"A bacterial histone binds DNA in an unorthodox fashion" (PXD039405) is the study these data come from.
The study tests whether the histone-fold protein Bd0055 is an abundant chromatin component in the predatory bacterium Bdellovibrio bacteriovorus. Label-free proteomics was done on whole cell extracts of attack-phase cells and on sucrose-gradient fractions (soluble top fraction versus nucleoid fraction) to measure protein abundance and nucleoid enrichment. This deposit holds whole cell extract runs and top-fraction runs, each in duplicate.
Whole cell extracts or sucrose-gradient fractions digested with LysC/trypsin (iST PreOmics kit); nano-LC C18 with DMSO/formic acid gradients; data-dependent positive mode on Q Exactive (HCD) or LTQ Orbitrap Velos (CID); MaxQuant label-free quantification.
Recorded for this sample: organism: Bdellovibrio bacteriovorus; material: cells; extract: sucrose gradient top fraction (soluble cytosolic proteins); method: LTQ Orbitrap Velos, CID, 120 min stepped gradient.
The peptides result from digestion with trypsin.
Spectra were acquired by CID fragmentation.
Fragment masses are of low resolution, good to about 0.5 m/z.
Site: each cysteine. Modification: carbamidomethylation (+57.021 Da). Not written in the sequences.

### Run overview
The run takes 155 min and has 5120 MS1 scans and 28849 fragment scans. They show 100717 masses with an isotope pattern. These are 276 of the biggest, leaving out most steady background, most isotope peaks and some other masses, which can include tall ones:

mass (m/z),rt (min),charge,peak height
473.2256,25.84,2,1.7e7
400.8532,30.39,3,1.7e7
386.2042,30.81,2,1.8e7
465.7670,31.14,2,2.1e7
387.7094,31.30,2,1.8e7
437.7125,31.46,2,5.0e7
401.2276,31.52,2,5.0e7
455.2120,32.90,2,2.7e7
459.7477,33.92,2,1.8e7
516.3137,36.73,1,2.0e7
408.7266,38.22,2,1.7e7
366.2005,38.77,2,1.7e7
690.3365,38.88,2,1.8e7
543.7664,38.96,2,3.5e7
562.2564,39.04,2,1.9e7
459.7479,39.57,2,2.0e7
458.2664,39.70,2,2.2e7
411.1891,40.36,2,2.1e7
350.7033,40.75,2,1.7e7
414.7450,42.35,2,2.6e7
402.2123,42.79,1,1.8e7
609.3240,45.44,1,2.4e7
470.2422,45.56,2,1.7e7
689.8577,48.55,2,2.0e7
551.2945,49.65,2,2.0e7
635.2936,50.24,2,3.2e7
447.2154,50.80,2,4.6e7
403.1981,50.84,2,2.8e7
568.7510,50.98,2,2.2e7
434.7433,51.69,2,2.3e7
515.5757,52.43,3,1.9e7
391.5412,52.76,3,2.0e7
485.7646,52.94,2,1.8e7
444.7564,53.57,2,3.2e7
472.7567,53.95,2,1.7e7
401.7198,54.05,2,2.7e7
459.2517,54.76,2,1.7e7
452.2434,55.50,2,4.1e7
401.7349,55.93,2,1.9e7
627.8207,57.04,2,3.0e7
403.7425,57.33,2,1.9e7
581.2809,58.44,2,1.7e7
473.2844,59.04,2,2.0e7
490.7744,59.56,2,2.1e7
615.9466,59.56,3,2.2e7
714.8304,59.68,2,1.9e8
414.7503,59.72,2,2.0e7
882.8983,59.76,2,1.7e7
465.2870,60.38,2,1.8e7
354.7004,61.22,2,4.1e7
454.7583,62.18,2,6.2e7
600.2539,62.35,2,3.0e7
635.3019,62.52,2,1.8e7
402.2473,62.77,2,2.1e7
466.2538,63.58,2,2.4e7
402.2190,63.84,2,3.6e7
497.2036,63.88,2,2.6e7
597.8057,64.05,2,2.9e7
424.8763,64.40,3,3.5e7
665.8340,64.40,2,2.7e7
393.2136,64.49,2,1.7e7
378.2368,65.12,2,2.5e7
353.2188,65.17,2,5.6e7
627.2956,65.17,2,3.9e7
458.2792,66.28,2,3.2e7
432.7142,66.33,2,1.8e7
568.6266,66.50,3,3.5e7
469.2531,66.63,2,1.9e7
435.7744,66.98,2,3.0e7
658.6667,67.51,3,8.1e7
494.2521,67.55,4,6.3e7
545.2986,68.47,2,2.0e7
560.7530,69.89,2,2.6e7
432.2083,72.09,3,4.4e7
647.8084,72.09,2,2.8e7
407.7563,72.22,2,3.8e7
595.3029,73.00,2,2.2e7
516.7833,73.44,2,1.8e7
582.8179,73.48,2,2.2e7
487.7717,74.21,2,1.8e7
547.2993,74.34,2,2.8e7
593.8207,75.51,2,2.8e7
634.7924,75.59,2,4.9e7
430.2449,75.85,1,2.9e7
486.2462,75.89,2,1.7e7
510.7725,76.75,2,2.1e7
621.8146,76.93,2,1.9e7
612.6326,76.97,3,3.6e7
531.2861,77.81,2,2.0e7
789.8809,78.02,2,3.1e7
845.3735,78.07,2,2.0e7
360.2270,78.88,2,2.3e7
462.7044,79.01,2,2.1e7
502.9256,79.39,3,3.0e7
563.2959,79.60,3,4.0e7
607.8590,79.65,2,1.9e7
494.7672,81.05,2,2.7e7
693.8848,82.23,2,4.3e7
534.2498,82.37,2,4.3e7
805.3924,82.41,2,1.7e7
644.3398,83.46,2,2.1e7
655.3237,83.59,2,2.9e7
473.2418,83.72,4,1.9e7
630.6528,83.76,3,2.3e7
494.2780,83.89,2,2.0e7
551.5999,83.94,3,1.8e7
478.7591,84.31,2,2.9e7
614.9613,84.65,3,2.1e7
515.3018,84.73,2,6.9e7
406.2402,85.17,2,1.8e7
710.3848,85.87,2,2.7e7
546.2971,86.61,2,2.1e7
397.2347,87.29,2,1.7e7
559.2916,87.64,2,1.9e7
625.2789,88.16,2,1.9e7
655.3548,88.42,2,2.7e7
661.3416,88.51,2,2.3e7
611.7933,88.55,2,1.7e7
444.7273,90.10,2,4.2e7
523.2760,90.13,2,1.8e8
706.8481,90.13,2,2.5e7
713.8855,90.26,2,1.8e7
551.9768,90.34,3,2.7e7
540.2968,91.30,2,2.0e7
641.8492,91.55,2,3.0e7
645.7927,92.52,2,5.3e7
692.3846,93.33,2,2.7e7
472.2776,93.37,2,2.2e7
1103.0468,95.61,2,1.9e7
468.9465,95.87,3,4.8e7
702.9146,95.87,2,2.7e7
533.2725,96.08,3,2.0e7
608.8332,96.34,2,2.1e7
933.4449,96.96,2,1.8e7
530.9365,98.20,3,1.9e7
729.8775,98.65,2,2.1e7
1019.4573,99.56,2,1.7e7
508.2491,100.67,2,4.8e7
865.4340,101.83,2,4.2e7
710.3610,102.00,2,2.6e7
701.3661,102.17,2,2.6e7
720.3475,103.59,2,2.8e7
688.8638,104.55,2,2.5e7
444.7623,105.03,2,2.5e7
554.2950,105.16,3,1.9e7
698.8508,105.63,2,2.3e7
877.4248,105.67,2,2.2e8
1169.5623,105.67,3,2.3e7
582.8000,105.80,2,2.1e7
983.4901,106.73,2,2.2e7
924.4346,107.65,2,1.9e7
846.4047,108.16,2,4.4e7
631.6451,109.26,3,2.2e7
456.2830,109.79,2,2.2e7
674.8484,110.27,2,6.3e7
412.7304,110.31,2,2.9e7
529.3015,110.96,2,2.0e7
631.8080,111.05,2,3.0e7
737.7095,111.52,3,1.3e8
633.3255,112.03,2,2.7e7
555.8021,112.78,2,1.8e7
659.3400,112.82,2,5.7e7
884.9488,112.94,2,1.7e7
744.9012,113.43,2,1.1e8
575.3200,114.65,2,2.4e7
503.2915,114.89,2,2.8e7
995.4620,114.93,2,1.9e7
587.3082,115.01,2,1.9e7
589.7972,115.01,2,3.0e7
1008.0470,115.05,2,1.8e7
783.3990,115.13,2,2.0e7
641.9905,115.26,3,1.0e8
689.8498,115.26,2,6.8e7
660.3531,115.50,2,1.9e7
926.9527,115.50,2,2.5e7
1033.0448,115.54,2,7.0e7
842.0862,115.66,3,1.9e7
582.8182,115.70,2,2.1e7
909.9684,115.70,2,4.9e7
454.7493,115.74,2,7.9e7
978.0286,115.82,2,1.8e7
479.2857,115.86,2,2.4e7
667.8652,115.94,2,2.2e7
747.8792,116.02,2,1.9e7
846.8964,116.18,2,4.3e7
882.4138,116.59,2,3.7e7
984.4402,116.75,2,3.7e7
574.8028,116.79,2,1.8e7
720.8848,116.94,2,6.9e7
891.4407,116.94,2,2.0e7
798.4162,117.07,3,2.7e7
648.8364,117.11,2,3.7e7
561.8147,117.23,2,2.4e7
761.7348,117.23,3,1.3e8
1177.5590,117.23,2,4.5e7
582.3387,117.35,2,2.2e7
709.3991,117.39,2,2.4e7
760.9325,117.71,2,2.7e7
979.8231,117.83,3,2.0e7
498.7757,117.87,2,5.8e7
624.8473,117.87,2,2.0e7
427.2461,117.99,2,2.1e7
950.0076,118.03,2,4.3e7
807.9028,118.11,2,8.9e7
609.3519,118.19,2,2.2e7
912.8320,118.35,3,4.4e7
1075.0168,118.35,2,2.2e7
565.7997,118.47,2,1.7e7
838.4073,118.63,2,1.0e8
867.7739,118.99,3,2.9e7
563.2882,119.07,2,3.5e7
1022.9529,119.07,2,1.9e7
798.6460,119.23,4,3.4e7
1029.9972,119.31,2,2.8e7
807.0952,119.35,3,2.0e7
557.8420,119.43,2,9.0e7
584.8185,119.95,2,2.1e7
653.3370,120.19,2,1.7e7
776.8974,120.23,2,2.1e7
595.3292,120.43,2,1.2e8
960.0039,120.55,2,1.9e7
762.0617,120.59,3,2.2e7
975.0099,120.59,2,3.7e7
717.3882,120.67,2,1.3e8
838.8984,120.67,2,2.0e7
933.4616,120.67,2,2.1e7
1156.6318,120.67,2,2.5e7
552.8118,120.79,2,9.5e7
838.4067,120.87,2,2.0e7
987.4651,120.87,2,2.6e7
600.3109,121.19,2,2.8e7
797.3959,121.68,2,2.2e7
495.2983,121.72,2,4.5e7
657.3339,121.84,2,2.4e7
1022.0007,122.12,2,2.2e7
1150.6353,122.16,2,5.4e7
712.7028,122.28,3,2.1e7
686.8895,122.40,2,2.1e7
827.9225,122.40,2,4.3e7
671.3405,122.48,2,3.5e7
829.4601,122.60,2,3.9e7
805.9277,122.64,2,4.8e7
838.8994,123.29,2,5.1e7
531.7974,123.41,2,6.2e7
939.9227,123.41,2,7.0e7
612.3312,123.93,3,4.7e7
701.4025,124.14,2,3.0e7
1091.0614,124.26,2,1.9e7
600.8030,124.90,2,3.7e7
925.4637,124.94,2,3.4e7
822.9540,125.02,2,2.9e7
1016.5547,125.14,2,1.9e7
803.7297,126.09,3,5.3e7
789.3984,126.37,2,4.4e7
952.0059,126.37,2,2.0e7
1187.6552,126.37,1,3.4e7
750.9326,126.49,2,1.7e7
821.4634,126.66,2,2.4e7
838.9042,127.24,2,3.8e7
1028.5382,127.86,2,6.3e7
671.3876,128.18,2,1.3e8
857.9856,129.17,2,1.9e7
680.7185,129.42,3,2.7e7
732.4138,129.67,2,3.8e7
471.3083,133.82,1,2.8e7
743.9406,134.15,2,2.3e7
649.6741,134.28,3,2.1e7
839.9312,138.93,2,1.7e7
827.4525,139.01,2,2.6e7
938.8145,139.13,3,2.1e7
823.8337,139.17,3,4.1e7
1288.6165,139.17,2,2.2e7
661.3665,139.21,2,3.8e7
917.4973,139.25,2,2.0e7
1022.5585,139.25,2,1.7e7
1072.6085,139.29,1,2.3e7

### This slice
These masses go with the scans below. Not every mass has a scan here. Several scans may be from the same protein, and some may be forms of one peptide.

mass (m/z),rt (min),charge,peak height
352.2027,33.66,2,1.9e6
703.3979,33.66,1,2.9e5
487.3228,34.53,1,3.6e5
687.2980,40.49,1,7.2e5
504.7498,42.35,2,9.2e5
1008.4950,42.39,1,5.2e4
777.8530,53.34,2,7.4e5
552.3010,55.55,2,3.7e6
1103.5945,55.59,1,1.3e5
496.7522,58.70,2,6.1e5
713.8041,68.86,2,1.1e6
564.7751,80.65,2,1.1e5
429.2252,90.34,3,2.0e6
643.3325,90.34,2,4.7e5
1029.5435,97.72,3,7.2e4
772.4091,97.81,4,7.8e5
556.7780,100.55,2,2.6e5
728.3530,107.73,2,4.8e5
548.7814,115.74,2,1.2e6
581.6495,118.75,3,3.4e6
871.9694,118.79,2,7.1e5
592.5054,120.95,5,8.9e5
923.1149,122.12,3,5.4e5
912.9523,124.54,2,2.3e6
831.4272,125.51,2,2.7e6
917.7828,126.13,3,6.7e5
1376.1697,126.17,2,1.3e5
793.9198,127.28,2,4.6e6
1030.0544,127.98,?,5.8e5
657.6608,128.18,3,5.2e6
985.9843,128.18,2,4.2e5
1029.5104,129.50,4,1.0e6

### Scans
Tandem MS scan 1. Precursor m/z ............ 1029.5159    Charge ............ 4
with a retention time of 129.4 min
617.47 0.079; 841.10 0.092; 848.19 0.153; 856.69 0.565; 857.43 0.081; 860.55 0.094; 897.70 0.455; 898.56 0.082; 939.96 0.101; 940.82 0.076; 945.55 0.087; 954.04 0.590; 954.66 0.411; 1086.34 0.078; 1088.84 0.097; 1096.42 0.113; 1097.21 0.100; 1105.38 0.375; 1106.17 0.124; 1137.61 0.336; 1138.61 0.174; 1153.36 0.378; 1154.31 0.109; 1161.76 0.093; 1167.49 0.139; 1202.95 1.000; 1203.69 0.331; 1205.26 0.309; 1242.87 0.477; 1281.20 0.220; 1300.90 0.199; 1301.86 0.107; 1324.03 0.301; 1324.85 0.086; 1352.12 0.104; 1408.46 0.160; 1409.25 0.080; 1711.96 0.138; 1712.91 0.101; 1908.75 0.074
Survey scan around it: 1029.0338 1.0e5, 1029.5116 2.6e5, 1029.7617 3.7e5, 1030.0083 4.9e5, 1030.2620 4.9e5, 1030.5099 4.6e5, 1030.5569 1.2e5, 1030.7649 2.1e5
First choice: FKEDVFHLEGSDLYLIPTAEVPVTNYYNNEILDEK
Estimated confidence: 90%
Competing matches: none in contention
Source protein: Serine--tRNA ligase (serS, Q6MRK1)
Ion assignments:
b21++ or b10	1202.95
b16++	954.04
y14++	856.69
b15++	897.70
b20++	1153.36
y19++	1105.38
y9	1137.61
b34+++	1324.03
y10 or b23++	1300.90
y9 M+1	1138.61
b25++	1408.46
y14	1711.96
y19-H2O++	1096.42
y14 M+1	1712.91
b19++	1088.84
y7	860.55
y20++	1161.76
b14++	841.10
y5	617.47
b28+++	1086.34

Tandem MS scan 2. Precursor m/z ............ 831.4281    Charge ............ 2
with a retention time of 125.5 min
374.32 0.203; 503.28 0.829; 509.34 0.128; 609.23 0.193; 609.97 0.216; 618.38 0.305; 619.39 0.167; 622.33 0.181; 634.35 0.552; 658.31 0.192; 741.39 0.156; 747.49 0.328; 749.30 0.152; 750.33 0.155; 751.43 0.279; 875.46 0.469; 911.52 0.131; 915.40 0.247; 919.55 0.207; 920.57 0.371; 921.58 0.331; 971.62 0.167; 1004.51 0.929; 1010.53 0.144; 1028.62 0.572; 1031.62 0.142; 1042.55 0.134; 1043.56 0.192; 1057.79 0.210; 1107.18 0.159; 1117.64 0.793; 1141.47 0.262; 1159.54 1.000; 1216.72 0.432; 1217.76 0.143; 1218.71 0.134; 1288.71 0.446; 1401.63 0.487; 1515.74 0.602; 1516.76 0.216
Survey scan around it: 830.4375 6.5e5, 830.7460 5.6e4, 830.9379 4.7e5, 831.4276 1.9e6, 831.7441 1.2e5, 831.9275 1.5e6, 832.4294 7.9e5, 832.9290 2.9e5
First choice: GASTEVLEQIMELNK
Estimated confidence: 99%
Competing matches: none in contention
Source protein: Serine--tRNA ligase (serS, Q6MRK1)
Ion assignments:
b11	1159.54
y8	1004.51
y4	503.28
y9	1117.64
b14	1515.74
b10	1028.62
y5	634.35
b13	1401.63
y7	875.46
b12	1288.71
y10	1216.72
y6	747.49
b11-H2O	1141.47
b9	915.40
y3	374.32
b7	658.31
b10-H2O	1010.53
y10 M+1	1217.76

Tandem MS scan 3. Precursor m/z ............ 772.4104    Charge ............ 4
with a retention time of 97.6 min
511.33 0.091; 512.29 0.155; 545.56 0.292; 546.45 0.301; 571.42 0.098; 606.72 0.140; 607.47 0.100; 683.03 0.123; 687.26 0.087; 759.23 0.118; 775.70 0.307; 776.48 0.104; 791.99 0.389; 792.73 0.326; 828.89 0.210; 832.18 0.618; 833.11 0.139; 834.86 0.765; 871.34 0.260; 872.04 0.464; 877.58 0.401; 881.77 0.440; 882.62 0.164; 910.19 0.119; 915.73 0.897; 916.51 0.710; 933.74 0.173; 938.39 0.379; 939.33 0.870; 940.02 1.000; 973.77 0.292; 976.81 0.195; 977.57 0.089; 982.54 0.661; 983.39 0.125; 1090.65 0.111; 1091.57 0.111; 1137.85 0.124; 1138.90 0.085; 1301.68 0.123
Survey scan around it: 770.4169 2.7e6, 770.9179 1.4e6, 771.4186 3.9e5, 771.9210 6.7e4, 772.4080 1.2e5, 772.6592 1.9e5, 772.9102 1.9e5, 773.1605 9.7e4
First choice: AAEADQQVTNLALVIPNKPHSSVPVGSSEK
Estimated confidence: 99%
Competing matches: none in contention
Source protein: Serine--tRNA ligase (serS, Q6MRK1)
Ion assignments:
y26+++	915.73
b18++ or y27+++	939.33
y24+++	834.86
y28+++	982.54
y16++	832.18
y17++	881.77
y25+++	877.58
y23+++	791.99
y18++	938.39
y15++	775.70
y19++	973.77
y9-H2O or y25-H2O+++	871.34
y22++	1137.85
b21-H2O++	1090.65
b11++	571.42
y20+++	687.26

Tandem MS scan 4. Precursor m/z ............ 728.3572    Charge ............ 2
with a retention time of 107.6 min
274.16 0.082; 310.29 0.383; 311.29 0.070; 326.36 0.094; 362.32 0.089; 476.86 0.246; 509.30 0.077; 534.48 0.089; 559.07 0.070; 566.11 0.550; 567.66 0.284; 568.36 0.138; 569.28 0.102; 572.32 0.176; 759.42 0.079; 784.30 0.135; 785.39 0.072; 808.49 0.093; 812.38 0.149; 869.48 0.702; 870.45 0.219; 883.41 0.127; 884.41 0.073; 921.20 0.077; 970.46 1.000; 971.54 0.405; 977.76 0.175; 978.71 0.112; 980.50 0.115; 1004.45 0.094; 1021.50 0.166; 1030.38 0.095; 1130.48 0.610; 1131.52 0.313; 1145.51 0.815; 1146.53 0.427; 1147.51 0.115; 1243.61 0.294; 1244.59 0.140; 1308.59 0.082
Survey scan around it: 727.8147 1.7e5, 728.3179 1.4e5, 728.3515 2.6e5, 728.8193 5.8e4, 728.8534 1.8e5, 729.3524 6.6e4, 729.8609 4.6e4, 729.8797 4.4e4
First choice: VLLCTGDMGFGSAK
Estimated confidence: 99%
Competing matches: none in contention
Source protein: Serine--tRNA ligase (serS, Q6MRK1)
Ion assignments:
y10	970.46
y9	869.48
y11	1130.48
y11++	566.11
y10 M+1	971.54
y11 M+1	1131.52
y12	1243.61
y10-H2O++	476.86
y9 M+1	870.45
y8	812.38
y12 M+1	1244.59
b3	326.36
y4	362.32
b7	759.42
y5	509.30

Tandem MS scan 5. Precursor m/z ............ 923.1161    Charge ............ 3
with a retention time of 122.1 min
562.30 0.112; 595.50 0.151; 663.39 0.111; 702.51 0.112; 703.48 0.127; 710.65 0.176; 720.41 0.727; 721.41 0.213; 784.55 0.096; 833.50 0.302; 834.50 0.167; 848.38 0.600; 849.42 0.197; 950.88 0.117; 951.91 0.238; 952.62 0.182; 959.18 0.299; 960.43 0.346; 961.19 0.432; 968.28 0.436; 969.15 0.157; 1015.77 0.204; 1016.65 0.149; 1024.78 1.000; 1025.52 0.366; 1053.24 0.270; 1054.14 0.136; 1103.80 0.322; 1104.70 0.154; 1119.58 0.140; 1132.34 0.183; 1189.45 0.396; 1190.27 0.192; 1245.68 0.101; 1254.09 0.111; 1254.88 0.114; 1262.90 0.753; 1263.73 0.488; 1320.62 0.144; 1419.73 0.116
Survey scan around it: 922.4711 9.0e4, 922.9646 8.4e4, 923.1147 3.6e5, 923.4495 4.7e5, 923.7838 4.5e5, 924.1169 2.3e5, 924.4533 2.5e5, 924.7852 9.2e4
First choice: HGYTEM(ox)IPPFMVNSNSLLGTGNFPK
Estimated confidence: 90%
Competing matches: none in contention
Source protein: Serine--tRNA ligase (serS, Q6MRK1)
Ion assignments:
b18++	1024.78
b23++	1262.90
y7	720.41
b7	848.38
b17++	968.28
b10 or b22++	1189.45
y18++	960.43
b20++	1103.80
y8	833.50
b17-H2O++	959.18
b19++	1053.24
y7 M+1	721.41
b7 M+1	849.42
b21++	1132.34
b12++	710.65
y8 M+1	834.50
b10++	595.50
b11	1320.62
b12	1419.73
y5	562.30
y6	663.39

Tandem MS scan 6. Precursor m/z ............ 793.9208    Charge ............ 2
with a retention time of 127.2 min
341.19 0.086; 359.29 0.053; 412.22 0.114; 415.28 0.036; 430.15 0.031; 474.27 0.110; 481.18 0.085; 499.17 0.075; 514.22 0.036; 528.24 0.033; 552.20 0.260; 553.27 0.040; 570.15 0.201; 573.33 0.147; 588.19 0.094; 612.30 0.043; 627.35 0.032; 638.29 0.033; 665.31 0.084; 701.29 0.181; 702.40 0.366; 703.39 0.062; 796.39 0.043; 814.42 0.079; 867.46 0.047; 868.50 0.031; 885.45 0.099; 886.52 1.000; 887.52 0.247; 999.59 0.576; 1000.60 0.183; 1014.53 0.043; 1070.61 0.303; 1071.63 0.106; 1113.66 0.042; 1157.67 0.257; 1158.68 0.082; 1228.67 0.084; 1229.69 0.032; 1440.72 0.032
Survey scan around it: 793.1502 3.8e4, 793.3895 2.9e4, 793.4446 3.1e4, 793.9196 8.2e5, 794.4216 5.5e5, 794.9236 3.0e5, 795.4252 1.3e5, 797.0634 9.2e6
First choice: EGGDASAILAEVDVLK
Estimated confidence: 99%
Competing matches: none in contention
Source protein: Serine--tRNA ligase (serS, Q6MRK1)
Ion assignments:
y8	886.52
y9	999.59
y6	702.40
y10	1070.61
y11	1157.67
y8 M+1	887.52
b7-H2O	570.15
y9 M+1	1000.60
b8	701.29
y5	573.33
b5-H2O	412.22
y4	474.27
y10 M+1	1071.63
b10	885.45
b7	588.19
b4-H2O or y3-H2O	341.19
y12	1228.67
y11 M+1	1158.68
b9	814.42
b6-H2O	499.17
y6 M+1	703.39
y3	359.29
b10-H2O	867.46
b9-H2O	796.39
b11	1014.53
b12	1113.66
y12 M+1	1229.69
b5	430.15

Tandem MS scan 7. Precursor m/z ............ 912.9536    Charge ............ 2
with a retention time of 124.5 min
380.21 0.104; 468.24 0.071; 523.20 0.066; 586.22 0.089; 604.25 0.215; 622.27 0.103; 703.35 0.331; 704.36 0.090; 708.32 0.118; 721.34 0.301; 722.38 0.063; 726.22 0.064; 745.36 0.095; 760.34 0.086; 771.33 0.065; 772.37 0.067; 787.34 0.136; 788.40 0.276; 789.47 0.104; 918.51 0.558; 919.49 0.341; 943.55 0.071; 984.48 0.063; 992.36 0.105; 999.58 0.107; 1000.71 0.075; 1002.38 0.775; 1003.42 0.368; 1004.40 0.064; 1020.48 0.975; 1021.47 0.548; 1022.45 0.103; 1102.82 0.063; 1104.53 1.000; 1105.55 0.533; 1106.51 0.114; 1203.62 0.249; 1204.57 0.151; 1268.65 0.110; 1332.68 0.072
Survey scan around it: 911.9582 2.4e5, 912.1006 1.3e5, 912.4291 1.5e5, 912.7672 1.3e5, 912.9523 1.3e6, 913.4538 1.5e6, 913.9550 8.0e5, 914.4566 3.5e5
First choice: TYDLEVWLPGQNAYR
Estimated confidence: 99%
Competing matches: none in contention
Source protein: Serine--tRNA ligase (serS, Q6MRK1)
Ion assignments:
y9	1104.53
b8	1020.48
y8	918.51
b8 M+1	1021.47
y9 M+1	1105.55
y8 M+1	919.49
b6-H2O	703.35
b6	721.34
y7-NH3	788.40
y10	1203.62
b5-H2O	604.25
y10 M+1	1204.57
y7-H2O	787.34
y6	708.32
y7-NH3 M+1	789.47
b3	380.21
b5	622.27
b6-H2O M+1	704.36
y11	1332.68
y4	523.20
b6 M+1	722.38

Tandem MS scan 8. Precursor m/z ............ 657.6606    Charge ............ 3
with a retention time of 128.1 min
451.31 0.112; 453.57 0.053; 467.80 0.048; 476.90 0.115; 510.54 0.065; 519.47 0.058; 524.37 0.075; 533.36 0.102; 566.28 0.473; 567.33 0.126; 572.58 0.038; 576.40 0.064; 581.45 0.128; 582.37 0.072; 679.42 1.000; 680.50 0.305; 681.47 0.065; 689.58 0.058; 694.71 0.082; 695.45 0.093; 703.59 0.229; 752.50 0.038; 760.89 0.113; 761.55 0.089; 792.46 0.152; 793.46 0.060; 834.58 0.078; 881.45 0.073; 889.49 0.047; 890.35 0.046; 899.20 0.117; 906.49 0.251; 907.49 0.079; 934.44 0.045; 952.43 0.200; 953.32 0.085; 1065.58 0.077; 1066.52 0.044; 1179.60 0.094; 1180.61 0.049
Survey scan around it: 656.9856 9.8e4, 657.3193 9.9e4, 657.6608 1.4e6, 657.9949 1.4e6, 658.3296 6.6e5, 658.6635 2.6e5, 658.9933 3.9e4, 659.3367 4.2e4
First choice: EHWELGEALNIIDFER
Estimated confidence: 99%
Competing matches: none in contention
Source protein: Serine--tRNA ligase (serS, Q6MRK1)
Ion assignments:
y5	679.42
y4	566.28
y5 M+1	680.50
y7	906.49
b12++	703.59
b8	952.43
y6	792.46
b10-H2O++	581.45
y4 M+1	567.33
b15++	899.20
b8++	476.90
b13++	760.89
y3	451.31
b9++	533.36
b10	1179.60
b5 or y12++	695.45
b8 M+1	953.32
y7 M+1	907.49
b14++	834.58
b9	1065.58
b9-H2O++	524.37
b7	881.45
y8++	510.54
y6 M+1	793.46
b10 M+1	1180.61
b8-H2O++	467.80
y7-NH3	889.49
b8-H2O	934.44
b9 M+1	1066.52
b6	752.50

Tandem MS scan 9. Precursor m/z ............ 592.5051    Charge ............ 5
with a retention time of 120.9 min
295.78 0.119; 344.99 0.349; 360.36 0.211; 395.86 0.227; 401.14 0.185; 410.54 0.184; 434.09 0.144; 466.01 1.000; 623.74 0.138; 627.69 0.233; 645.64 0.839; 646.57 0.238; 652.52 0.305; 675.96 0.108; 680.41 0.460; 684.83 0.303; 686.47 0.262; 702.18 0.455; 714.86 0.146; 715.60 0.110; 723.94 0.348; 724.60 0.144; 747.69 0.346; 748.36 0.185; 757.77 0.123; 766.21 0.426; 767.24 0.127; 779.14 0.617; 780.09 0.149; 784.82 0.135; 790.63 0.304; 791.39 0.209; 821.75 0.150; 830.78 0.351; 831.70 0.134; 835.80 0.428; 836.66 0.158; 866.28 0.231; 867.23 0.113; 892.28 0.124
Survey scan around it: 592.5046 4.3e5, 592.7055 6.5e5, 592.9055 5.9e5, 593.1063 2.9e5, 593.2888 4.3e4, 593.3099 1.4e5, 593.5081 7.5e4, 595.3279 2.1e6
First choice: SHEVHEALTSHAEQILMDLELPFRR
Estimated confidence: 99%
Competing matches: none in contention
Source protein: Serine--tRNA ligase (serS, Q6MRK1)
Ion assignments:
y7++	466.01
y10++	645.64
b14++	779.14
y11++	702.18
b15++	835.80
y12++	766.21
y13++	830.78
y5++	344.99
y18+++	723.94
y19+++	747.69
y16+++	652.52
y14++	866.28
b7++	395.86
b6++	360.36
b13++ or b19+++	714.86
b12+++	434.09
b16++	892.28
b5++	295.78

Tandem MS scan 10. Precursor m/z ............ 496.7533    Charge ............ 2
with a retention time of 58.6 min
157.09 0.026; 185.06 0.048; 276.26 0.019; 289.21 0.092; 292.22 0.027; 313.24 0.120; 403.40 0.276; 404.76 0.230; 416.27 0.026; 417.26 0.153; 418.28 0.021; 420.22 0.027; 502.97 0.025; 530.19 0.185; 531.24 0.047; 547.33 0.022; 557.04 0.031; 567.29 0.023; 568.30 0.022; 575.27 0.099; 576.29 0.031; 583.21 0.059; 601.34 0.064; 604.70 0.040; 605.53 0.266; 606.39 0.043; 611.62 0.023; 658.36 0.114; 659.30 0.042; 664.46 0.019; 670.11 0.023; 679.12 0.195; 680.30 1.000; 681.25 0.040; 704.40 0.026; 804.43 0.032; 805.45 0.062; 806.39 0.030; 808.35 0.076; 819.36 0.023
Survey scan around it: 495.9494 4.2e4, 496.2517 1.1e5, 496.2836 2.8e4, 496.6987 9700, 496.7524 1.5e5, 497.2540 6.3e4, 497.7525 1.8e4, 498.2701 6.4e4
First choice: ALQPYMGGR
Estimated confidence: 99%
Competing matches: none in contention
Source protein: Serine--tRNA ligase (serS, Q6MRK1)
Ion assignments:
y6	680.30
y7++	404.76
b3	313.24
y3	289.21
y7	808.35
y5	583.21
b2	185.06
y6 M+1	681.25
y5++	292.22
y4	420.22
b6	704.40

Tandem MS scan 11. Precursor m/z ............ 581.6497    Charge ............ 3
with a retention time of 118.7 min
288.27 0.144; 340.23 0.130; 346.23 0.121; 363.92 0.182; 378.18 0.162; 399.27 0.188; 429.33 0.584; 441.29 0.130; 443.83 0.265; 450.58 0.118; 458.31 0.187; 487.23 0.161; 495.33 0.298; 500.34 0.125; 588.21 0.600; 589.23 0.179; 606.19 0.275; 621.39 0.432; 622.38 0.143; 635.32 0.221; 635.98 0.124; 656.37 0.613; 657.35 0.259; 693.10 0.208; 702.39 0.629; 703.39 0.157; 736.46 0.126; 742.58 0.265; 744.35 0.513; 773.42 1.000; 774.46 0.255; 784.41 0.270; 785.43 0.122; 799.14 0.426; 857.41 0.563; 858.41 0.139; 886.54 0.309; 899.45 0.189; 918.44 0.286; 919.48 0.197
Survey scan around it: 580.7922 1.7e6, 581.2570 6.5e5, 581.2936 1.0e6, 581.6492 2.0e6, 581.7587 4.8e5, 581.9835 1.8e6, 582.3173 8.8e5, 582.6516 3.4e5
Compared with scan 6, the neutral mass is about 156.10 Da heavier. Recurring here: that scan's y6 and y8. Moved by the same mass: scan 6's b7 to 744.35 (b8 here), b8 to 857.41 (b9 here).
First choice: REGGDASAILAEVDVLK
Estimated confidence: 99%
Competing matches: none in contention
Source protein: Serine--tRNA ligase (serS, Q6MRK1)
Ion assignments:
y7	773.42
y6	702.39
b9++	429.33
b9	857.41
b8	744.35
b16++	799.14
y8	886.54
y8++	443.83
b15++	742.58
y7 M+1	774.46
b13++	635.32
b14++	693.10
a5	487.23
y6 M+1	703.39
b9 M+1	858.41
y9++	500.34

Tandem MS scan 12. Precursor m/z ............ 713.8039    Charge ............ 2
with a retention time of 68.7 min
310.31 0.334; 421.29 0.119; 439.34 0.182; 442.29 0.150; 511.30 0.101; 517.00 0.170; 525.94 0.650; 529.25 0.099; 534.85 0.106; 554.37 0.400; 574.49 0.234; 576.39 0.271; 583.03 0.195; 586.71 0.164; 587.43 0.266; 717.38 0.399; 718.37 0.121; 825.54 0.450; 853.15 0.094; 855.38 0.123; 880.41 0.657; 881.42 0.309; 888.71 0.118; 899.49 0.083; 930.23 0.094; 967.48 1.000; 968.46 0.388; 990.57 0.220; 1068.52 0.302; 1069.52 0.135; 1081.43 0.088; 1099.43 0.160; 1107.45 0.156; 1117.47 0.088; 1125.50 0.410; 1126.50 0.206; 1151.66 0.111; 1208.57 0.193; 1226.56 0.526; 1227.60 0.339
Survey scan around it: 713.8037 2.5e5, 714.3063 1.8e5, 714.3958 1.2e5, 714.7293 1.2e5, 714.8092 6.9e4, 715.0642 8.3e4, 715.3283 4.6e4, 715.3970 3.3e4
First choice: AETGTSYYDEYK
Estimated confidence: 99%
Competing matches: none in contention
Source protein: Serine--tRNA ligase (serS, Q6MRK1)
Ion assignments:
y7	967.48
y6	880.41
y10	1226.56
y9	1125.50
y4	554.37
y5	717.38
y7 M+1	968.46
y10 M+1	1227.60
y2	310.31
y6 M+1	881.42
y8	1068.52
y9 M+1	1126.50
y10-H2O	1208.57
y3	439.34
b10-H2O	1099.43
y9-H2O	1107.45
b5-H2O	442.29
y8 M+1	1069.52
b8-H2O	855.38
y5 M+1	718.37
y3-H2O	421.29
y8++	534.85
b6-H2O	529.25
b10	1117.47

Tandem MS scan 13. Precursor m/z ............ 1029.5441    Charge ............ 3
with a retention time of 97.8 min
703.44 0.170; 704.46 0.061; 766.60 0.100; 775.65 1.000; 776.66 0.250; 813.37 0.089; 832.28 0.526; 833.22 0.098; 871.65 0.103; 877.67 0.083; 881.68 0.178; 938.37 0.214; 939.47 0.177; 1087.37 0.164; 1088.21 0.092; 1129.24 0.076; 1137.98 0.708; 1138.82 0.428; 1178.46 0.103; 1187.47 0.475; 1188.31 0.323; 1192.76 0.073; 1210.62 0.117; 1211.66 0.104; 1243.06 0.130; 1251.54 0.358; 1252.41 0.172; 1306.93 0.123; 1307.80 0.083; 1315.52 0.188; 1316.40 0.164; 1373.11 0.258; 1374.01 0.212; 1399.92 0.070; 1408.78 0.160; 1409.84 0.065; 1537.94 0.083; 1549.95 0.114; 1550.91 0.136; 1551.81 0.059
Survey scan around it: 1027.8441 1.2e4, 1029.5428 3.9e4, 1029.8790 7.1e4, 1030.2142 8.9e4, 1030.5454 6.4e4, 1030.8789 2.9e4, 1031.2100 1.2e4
The same neutral mass as scan 3, at another charge and at about the same time. Shared peaks include that scan's y15++, y16++, y17++, y18++ and y22++.
First choice: AAEADQQVTNLALVIPNKPHSSVPVGSSEK
Estimated confidence: 90%
Competing matches: none in contention
Source protein: Serine--tRNA ligase (serS, Q6MRK1)
Ion assignments:
y15++	775.65
y22++	1137.98
y16++	832.28
y23++	1187.47
y24++	1251.54
y26++	1373.11
y18++	938.37
y25++	1315.52
y17++	881.68
y7	703.44
y21++	1087.37
y15 M+1	1550.91
y12	1210.62
y15	1549.95
y12 M+1	1211.66
y23-H2O++	1178.46
y15-H2O++	766.60
b8	813.37
b15	1537.94
y7 M+1	704.46

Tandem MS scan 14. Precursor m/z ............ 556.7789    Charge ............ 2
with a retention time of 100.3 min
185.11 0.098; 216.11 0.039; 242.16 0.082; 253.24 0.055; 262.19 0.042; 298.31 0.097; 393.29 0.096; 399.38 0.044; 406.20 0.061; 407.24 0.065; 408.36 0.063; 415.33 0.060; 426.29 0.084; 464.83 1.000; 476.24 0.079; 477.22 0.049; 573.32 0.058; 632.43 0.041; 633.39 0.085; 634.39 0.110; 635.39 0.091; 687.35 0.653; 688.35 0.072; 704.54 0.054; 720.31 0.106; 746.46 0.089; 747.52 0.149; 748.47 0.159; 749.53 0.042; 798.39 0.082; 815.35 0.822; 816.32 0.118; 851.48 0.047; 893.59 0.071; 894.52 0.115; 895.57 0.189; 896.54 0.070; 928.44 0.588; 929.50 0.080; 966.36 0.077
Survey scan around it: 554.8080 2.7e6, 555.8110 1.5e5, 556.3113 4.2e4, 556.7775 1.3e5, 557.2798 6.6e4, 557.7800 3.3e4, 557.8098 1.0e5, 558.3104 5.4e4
First choice: ALIQFM(ox)MDK
Estimated confidence: 85%
Competing matches: ALIQFMM(ox)DK, 10%
Source protein: Serine--tRNA ligase (serS, Q6MRK1)
Ion assignments (first sequence):
y7++	464.83
y6	815.35
y5	687.35
y7	928.44
y6 M+1	816.32
b6	720.31
b2	185.11
b3	298.31
y3	393.29
b4	426.29
y6-NH3	798.39
y7 M+1	929.50
b8	966.36
y5 M+1	688.35
b5	573.32
b7	851.48
y2	262.19

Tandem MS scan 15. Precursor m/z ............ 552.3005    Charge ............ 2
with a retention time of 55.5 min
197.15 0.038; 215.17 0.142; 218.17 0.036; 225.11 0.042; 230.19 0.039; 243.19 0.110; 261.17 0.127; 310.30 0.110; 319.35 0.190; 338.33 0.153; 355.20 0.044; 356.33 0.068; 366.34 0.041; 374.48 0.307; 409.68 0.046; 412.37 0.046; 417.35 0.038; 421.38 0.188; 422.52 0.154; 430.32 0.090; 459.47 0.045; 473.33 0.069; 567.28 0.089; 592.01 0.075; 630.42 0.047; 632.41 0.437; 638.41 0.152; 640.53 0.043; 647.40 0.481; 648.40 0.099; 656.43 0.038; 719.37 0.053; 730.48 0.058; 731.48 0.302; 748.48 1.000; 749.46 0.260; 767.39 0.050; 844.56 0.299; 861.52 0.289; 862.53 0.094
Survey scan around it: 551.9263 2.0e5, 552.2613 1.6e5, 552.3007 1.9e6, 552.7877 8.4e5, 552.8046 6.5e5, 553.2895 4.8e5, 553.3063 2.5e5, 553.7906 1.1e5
First choice: ELITQAETAK
Estimated confidence: 99%
Competing matches: none in contention
Source protein: Serine--tRNA ligase (serS, Q6MRK1)
Ion assignments:
y7	748.48
y6	647.40
y7-NH3	731.48
y8-NH3	844.56
y8	861.52
y7 M+1	749.46
y3	319.35
b3-H2O	338.33
b6-H2O	638.41
a2	215.17
b2	243.19
y6 M+1	648.40
y8 M+1	862.53
y4-H2O	430.32
b5-H2O	567.28
b3	356.33
y7-H2O	730.48
b7-H2O	767.39
y6-NH3	630.42
b2-H2O	225.11
b6	656.43
y2	218.17

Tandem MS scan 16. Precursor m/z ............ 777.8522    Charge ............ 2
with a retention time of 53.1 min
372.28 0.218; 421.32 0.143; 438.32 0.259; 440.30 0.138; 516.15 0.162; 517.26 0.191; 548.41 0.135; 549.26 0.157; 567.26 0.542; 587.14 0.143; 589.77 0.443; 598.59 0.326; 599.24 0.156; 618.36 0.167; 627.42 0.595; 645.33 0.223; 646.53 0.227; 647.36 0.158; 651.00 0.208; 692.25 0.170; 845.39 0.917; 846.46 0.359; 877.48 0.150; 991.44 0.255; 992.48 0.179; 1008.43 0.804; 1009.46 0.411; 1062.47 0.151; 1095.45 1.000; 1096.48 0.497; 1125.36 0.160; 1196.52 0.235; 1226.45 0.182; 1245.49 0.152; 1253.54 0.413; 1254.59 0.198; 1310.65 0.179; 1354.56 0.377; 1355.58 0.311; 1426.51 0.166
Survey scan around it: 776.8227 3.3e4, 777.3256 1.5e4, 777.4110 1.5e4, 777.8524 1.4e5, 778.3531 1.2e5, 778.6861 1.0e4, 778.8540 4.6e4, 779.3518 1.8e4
First choice: no reliable match

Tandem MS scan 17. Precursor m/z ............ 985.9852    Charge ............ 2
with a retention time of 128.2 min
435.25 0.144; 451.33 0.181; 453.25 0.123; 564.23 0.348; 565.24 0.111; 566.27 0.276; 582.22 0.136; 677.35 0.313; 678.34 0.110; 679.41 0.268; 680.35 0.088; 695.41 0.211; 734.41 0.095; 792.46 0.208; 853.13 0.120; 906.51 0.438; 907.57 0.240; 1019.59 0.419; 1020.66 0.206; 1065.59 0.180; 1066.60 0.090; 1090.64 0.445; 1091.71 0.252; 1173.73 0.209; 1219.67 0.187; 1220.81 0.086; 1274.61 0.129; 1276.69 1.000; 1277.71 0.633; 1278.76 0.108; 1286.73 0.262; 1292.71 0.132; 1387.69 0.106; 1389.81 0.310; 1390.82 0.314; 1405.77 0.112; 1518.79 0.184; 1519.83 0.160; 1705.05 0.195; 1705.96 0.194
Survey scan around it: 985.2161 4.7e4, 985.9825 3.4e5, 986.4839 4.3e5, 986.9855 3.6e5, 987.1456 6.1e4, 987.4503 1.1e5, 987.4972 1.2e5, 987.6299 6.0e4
The same neutral mass as scan 8, in a different charge state and at about the same time. Recurring here: scan 8's b9, y3, y4, y5, y6 and y7.
First choice: EHWELGEALNIIDFER
Estimated confidence: 99%
Competing matches: none in contention
Source protein: Serine--tRNA ligase (serS, Q6MRK1)
Ion assignments:
y11	1276.69
y11 M+1	1277.71
y9	1090.64
y7	906.51
y8	1019.59
b4-H2O	564.23
y12 M+1	1390.82
b5-H2O	677.35
y12	1389.81
y4	566.27
y5	679.41
y9 M+1	1091.71
y7 M+1	907.57
b5 or y12++	695.41
y6	792.46
y8 M+1	1020.66
y14	1705.05
y14 M+1	1705.96
y10	1219.67
y13	1518.79
y3	451.33
b9	1065.59
y13 M+1	1519.83
b3-H2O	435.25
b4	582.22
b11	1292.71
b11-H2O	1274.61
b3	453.25
y14++	853.13
b12	1405.77
b4-H2O M+1	565.24
b5-H2O M+1	678.34
b12-H2O	1387.69
b6-H2O	734.41
b9 M+1	1066.60
y5 M+1	680.35
y10 M+1	1220.81

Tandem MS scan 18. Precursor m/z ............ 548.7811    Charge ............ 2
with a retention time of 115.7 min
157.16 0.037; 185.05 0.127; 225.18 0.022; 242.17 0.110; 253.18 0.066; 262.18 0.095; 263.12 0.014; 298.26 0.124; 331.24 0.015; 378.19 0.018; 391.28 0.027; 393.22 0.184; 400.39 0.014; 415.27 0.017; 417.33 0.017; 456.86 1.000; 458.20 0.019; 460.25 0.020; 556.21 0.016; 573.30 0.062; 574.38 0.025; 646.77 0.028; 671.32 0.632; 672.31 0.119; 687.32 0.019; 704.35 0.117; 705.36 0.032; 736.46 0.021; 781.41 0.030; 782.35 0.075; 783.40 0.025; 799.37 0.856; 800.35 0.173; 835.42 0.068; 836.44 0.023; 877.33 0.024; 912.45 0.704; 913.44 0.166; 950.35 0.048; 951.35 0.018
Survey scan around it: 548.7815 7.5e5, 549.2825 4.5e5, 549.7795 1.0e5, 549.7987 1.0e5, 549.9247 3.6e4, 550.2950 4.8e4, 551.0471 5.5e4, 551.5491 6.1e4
Compared with scan 14, this peptide measures about 16.00 Da lighter. Recurring here: scan 14's b2, b3, b5, y2 and y3. Moved by the same mass: scan 14's b6 to 704.35, b7 to 835.42, b8 to 950.35, y5 to 671.32, y6 to 799.37.
First choice: ALIQFMMDK
Estimated confidence: 99%
Competing matches: none in contention
Source protein: Serine--tRNA ligase (serS, Q6MRK1)
Ion assignments:
y7++	456.86
y6	799.37
y7	912.45
y5	671.32
y3	393.22
y6 M+1	800.35
y7 M+1	913.44
b2	185.05
b3	298.26
y5 M+1	672.31
b6	704.35
y2	262.18
y6-NH3	782.35
b7	835.42
b5	573.30
b8	950.35
a2	157.16
b6 M+1	705.36
y6-H2O	781.41
y6-H2O++	391.28
y6-NH3 M+1	783.40
b5 M+1	574.38
b7 M+1	836.44
b8 M+1	951.35

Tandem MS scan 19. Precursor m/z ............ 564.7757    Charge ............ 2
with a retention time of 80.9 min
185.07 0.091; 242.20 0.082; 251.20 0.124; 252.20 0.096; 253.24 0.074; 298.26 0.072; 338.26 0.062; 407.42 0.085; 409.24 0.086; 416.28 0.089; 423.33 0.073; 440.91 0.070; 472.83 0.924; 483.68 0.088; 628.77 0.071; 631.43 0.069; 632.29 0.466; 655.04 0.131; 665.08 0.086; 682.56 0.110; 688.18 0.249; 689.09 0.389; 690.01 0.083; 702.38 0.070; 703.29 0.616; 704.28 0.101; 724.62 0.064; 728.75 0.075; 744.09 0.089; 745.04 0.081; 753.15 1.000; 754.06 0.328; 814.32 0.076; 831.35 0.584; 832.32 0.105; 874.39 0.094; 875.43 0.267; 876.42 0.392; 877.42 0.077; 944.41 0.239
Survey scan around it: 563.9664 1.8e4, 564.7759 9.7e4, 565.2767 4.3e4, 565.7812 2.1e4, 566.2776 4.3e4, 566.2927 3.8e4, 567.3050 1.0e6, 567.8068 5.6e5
Compared with scan 14, the neutral mass is about 15.99 Da heavier. Recurring here: scan 14's b2 and b3. Moved by the same mass, divided by the ion's charge: that scan's y5 to 703.29, y6 to 831.35, y7 to 944.41, y7++ to 472.83.
First choice: ALIQFM(ox)M(ox)DK
Estimated confidence: 99%
Competing matches: none in contention
Source protein: Serine--tRNA ligase (serS, Q6MRK1)
Ion assignments:
y7++	472.83
y5	703.29
y6	831.35
y7	944.41
y6 M+1	832.32
y5 M+1	704.28
b2	185.07
y6++	416.28
y3 or b4-NH3	409.24
y6-H2O++	407.42
y6-NH3	814.32
b3	298.26
b6-H2O	702.38

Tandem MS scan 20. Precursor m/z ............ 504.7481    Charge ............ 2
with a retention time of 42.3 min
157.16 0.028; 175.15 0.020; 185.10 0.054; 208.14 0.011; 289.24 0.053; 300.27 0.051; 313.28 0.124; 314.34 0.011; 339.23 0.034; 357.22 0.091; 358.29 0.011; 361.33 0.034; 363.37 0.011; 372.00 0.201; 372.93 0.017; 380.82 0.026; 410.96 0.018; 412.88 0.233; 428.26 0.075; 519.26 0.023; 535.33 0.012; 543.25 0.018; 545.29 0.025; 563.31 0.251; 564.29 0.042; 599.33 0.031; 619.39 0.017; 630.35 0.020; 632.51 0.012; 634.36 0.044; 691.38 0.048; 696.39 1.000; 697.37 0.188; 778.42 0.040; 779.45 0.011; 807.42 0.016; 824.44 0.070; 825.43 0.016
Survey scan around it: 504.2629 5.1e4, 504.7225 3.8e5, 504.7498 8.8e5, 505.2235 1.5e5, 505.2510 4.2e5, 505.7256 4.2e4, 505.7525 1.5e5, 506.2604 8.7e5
Against scan 10, the neutral mass is about 15.99 Da heavier. The peaks in common include that scan's b2, b3 and y3. Shifted by that mass, divided by the ion's charge: that scan's y5 to 599.33, y5++ to 300.27, y6 to 696.39, y7 to 824.44, y7++ to 412.88.
First choice: ALQPYM(ox)GGR
Estimated confidence: 98%
Competing matches: none in contention
Source protein: Serine--tRNA ligase (serS, Q6MRK1)
Ion assignments:
y6	696.39
y7++	412.88
y6 M+1	697.37
b3	313.28
y7	824.44
b2	185.10
y3	289.24
y5++	300.27
y5	599.33
a5	545.29
y1	175.15
y7 M+1	825.43

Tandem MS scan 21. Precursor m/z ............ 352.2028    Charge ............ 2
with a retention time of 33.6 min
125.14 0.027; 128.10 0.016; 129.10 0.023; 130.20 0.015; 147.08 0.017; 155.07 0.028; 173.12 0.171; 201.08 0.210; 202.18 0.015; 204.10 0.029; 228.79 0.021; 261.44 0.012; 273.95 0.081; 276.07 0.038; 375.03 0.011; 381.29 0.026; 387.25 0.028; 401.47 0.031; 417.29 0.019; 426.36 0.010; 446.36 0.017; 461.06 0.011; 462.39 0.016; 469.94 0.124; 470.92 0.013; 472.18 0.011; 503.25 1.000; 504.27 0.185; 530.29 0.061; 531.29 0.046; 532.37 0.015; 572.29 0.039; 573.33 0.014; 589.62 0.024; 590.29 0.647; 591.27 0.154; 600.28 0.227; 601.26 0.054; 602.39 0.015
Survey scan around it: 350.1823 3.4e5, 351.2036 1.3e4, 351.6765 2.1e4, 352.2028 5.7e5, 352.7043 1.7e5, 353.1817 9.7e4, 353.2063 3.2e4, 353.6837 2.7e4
First choice: LSGEIGK
Estimated confidence: 95%
Competing matches: none in contention
Source protein: Serine--tRNA ligase (serS, Q6MRK1)
Ion assignments:
y5	503.25
y6	590.29
b2	201.08
y5 M+1	504.27
a2	173.12
y6 M+1	591.27
y6-H2O	572.29
y2	204.10
b4	387.25
y1-H2O	129.10

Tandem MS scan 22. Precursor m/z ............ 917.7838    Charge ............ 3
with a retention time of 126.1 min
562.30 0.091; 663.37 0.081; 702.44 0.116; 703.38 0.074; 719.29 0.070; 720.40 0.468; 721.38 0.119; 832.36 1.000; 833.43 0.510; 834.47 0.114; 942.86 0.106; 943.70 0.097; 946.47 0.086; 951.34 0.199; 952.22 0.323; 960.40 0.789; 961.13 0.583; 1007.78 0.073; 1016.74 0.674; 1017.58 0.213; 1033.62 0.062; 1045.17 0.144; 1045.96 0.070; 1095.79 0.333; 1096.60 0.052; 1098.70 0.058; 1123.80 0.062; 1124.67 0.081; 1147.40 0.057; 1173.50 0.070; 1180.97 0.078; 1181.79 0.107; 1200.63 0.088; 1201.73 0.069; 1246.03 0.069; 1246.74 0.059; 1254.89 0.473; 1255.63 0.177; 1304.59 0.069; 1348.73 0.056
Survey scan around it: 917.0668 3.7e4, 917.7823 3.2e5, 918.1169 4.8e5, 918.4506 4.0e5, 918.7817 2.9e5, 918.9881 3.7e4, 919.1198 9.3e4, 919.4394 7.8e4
Against scan 5, the neutral mass is about 16.00 Da lighter. Shared peaks include scan 5's y5, y6, y7 and y8. Moved by the same mass, divided by the ion's charge: scan 5's b7 to 832.36, b11 to 1304.59, b12++ to 702.44, b18++ to 1016.74, b19++ to 1045.17.
First choice: HGYTEMIPPFMVNSNSLLGTGNFPK
Estimated confidence: 99%
Competing matches: none in contention
Source protein: Serine--tRNA ligase (serS, Q6MRK1)
Ion assignments:
b7	832.36
y18++ or b17++	960.40
b18++	1016.74
y8	833.43
b23++	1254.89
y7	720.40
b20++	1095.79
b19++	1045.17
y7 M+1	721.38
b12++	702.44
y8 M+1	834.47
y5	562.30
y9	946.47
y6	663.37
b22++	1180.97
b10	1173.50
b6	719.29
b11	1304.59
y10	1033.62
y13	1348.73

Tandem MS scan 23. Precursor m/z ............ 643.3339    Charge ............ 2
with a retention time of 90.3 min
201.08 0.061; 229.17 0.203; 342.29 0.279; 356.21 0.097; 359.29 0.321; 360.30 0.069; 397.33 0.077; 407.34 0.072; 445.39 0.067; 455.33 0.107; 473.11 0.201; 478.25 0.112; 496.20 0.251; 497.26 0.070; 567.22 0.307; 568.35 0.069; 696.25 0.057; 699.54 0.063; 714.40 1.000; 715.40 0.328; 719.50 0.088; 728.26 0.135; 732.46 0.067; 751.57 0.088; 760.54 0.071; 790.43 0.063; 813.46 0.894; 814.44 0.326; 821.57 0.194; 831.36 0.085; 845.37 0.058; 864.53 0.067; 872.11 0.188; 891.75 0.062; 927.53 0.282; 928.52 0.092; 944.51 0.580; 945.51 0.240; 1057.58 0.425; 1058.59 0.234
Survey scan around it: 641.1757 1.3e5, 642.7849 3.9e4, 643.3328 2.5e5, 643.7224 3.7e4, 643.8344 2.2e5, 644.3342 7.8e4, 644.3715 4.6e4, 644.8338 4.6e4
First choice: VELMVFAHPDK
Estimated confidence: 99%
Competing matches: none in contention
Source protein: Serine--tRNA ligase (serS, Q6MRK1)
Ion assignments:
y6	714.40
y7	813.46
y8	944.51
y9	1057.58
y6 M+1	715.40
y7 M+1	814.44
y3	359.29
y5	567.22
b8	927.53
b3	342.29
y4	496.20
y8 M+1	945.51
y9 M+1	1058.59
b2	229.17
y8++ or b4	473.11
y4-H2O	478.25
b4-H2O	455.33
b8 M+1	928.52
b6	719.50
y7++	407.34
y4 M+1	497.26
y3 M+1	360.30
y5 M+1	568.35
a4	445.39
b7	790.43
a2	201.08
y6-H2O	696.25

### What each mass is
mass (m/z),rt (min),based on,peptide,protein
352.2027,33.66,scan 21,LSGEIGK,serS
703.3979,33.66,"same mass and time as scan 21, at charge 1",LSGEIGK,serS
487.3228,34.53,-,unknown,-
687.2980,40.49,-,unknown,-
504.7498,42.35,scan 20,ALQPYM(ox)GGR,serS
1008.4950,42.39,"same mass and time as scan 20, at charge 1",ALQPYM(ox)GGR,serS
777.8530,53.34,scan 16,unknown,-
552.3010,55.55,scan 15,ELITQAETAK,serS
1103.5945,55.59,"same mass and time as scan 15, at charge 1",ELITQAETAK,serS
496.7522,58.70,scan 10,ALQPYMGGR,serS
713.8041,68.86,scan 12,AETGTSYYDEYK,serS
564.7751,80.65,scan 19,ALIQFM(ox)M(ox)DK,serS
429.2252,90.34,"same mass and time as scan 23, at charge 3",VELMVFAHPDK,serS
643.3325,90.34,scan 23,VELMVFAHPDK,serS
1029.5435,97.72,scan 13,AAEADQQVTNLALVIPNKPHSSVPVGSSEK,serS
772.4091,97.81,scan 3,AAEADQQVTNLALVIPNKPHSSVPVGSSEK,serS
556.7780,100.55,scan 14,ALIQFM(ox)MDK (site uncertain),serS
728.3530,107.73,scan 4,VLLCTGDMGFGSAK,serS
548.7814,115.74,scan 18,ALIQFMMDK,serS
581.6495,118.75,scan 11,REGGDASAILAEVDVLK,serS
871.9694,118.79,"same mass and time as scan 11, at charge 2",REGGDASAILAEVDVLK,serS
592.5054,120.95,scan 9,SHEVHEALTSHAEQILMDLELPFRR,serS
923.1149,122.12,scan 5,HGYTEM(ox)IPPFMVNSNSLLGTGNFPK,serS
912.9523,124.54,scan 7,TYDLEVWLPGQNAYR,serS
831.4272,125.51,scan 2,GASTEVLEQIMELNK,serS
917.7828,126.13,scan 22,HGYTEMIPPFMVNSNSLLGTGNFPK,serS
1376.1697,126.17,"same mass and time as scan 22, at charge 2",HGYTEMIPPFMVNSNSLLGTGNFPK,serS
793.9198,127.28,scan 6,EGGDASAILAEVDVLK,serS
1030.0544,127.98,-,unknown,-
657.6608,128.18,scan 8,EHWELGEALNIIDFER,serS
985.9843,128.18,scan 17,EHWELGEALNIIDFER,serS
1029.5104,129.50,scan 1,FKEDVFHLEGSDLYLIPTAEVPVTNYYNNEILDEK,serS

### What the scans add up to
- Scans 1, 2, 3, 4, 5, 6, 7, 8, 9, 10, 11, 12, 13, 14, 15, 17, 18, 19, 20, 21, 22 and 23: 16 peptides of Serine--tRNA ligase (serS, Q6MRK1). These scans cover residues 11-22, 29-43, 47-56, 62-68, 71-87, 97-126, 146-161, 183-191, 196-255, 291-355 and 418-426 of its 431 residues.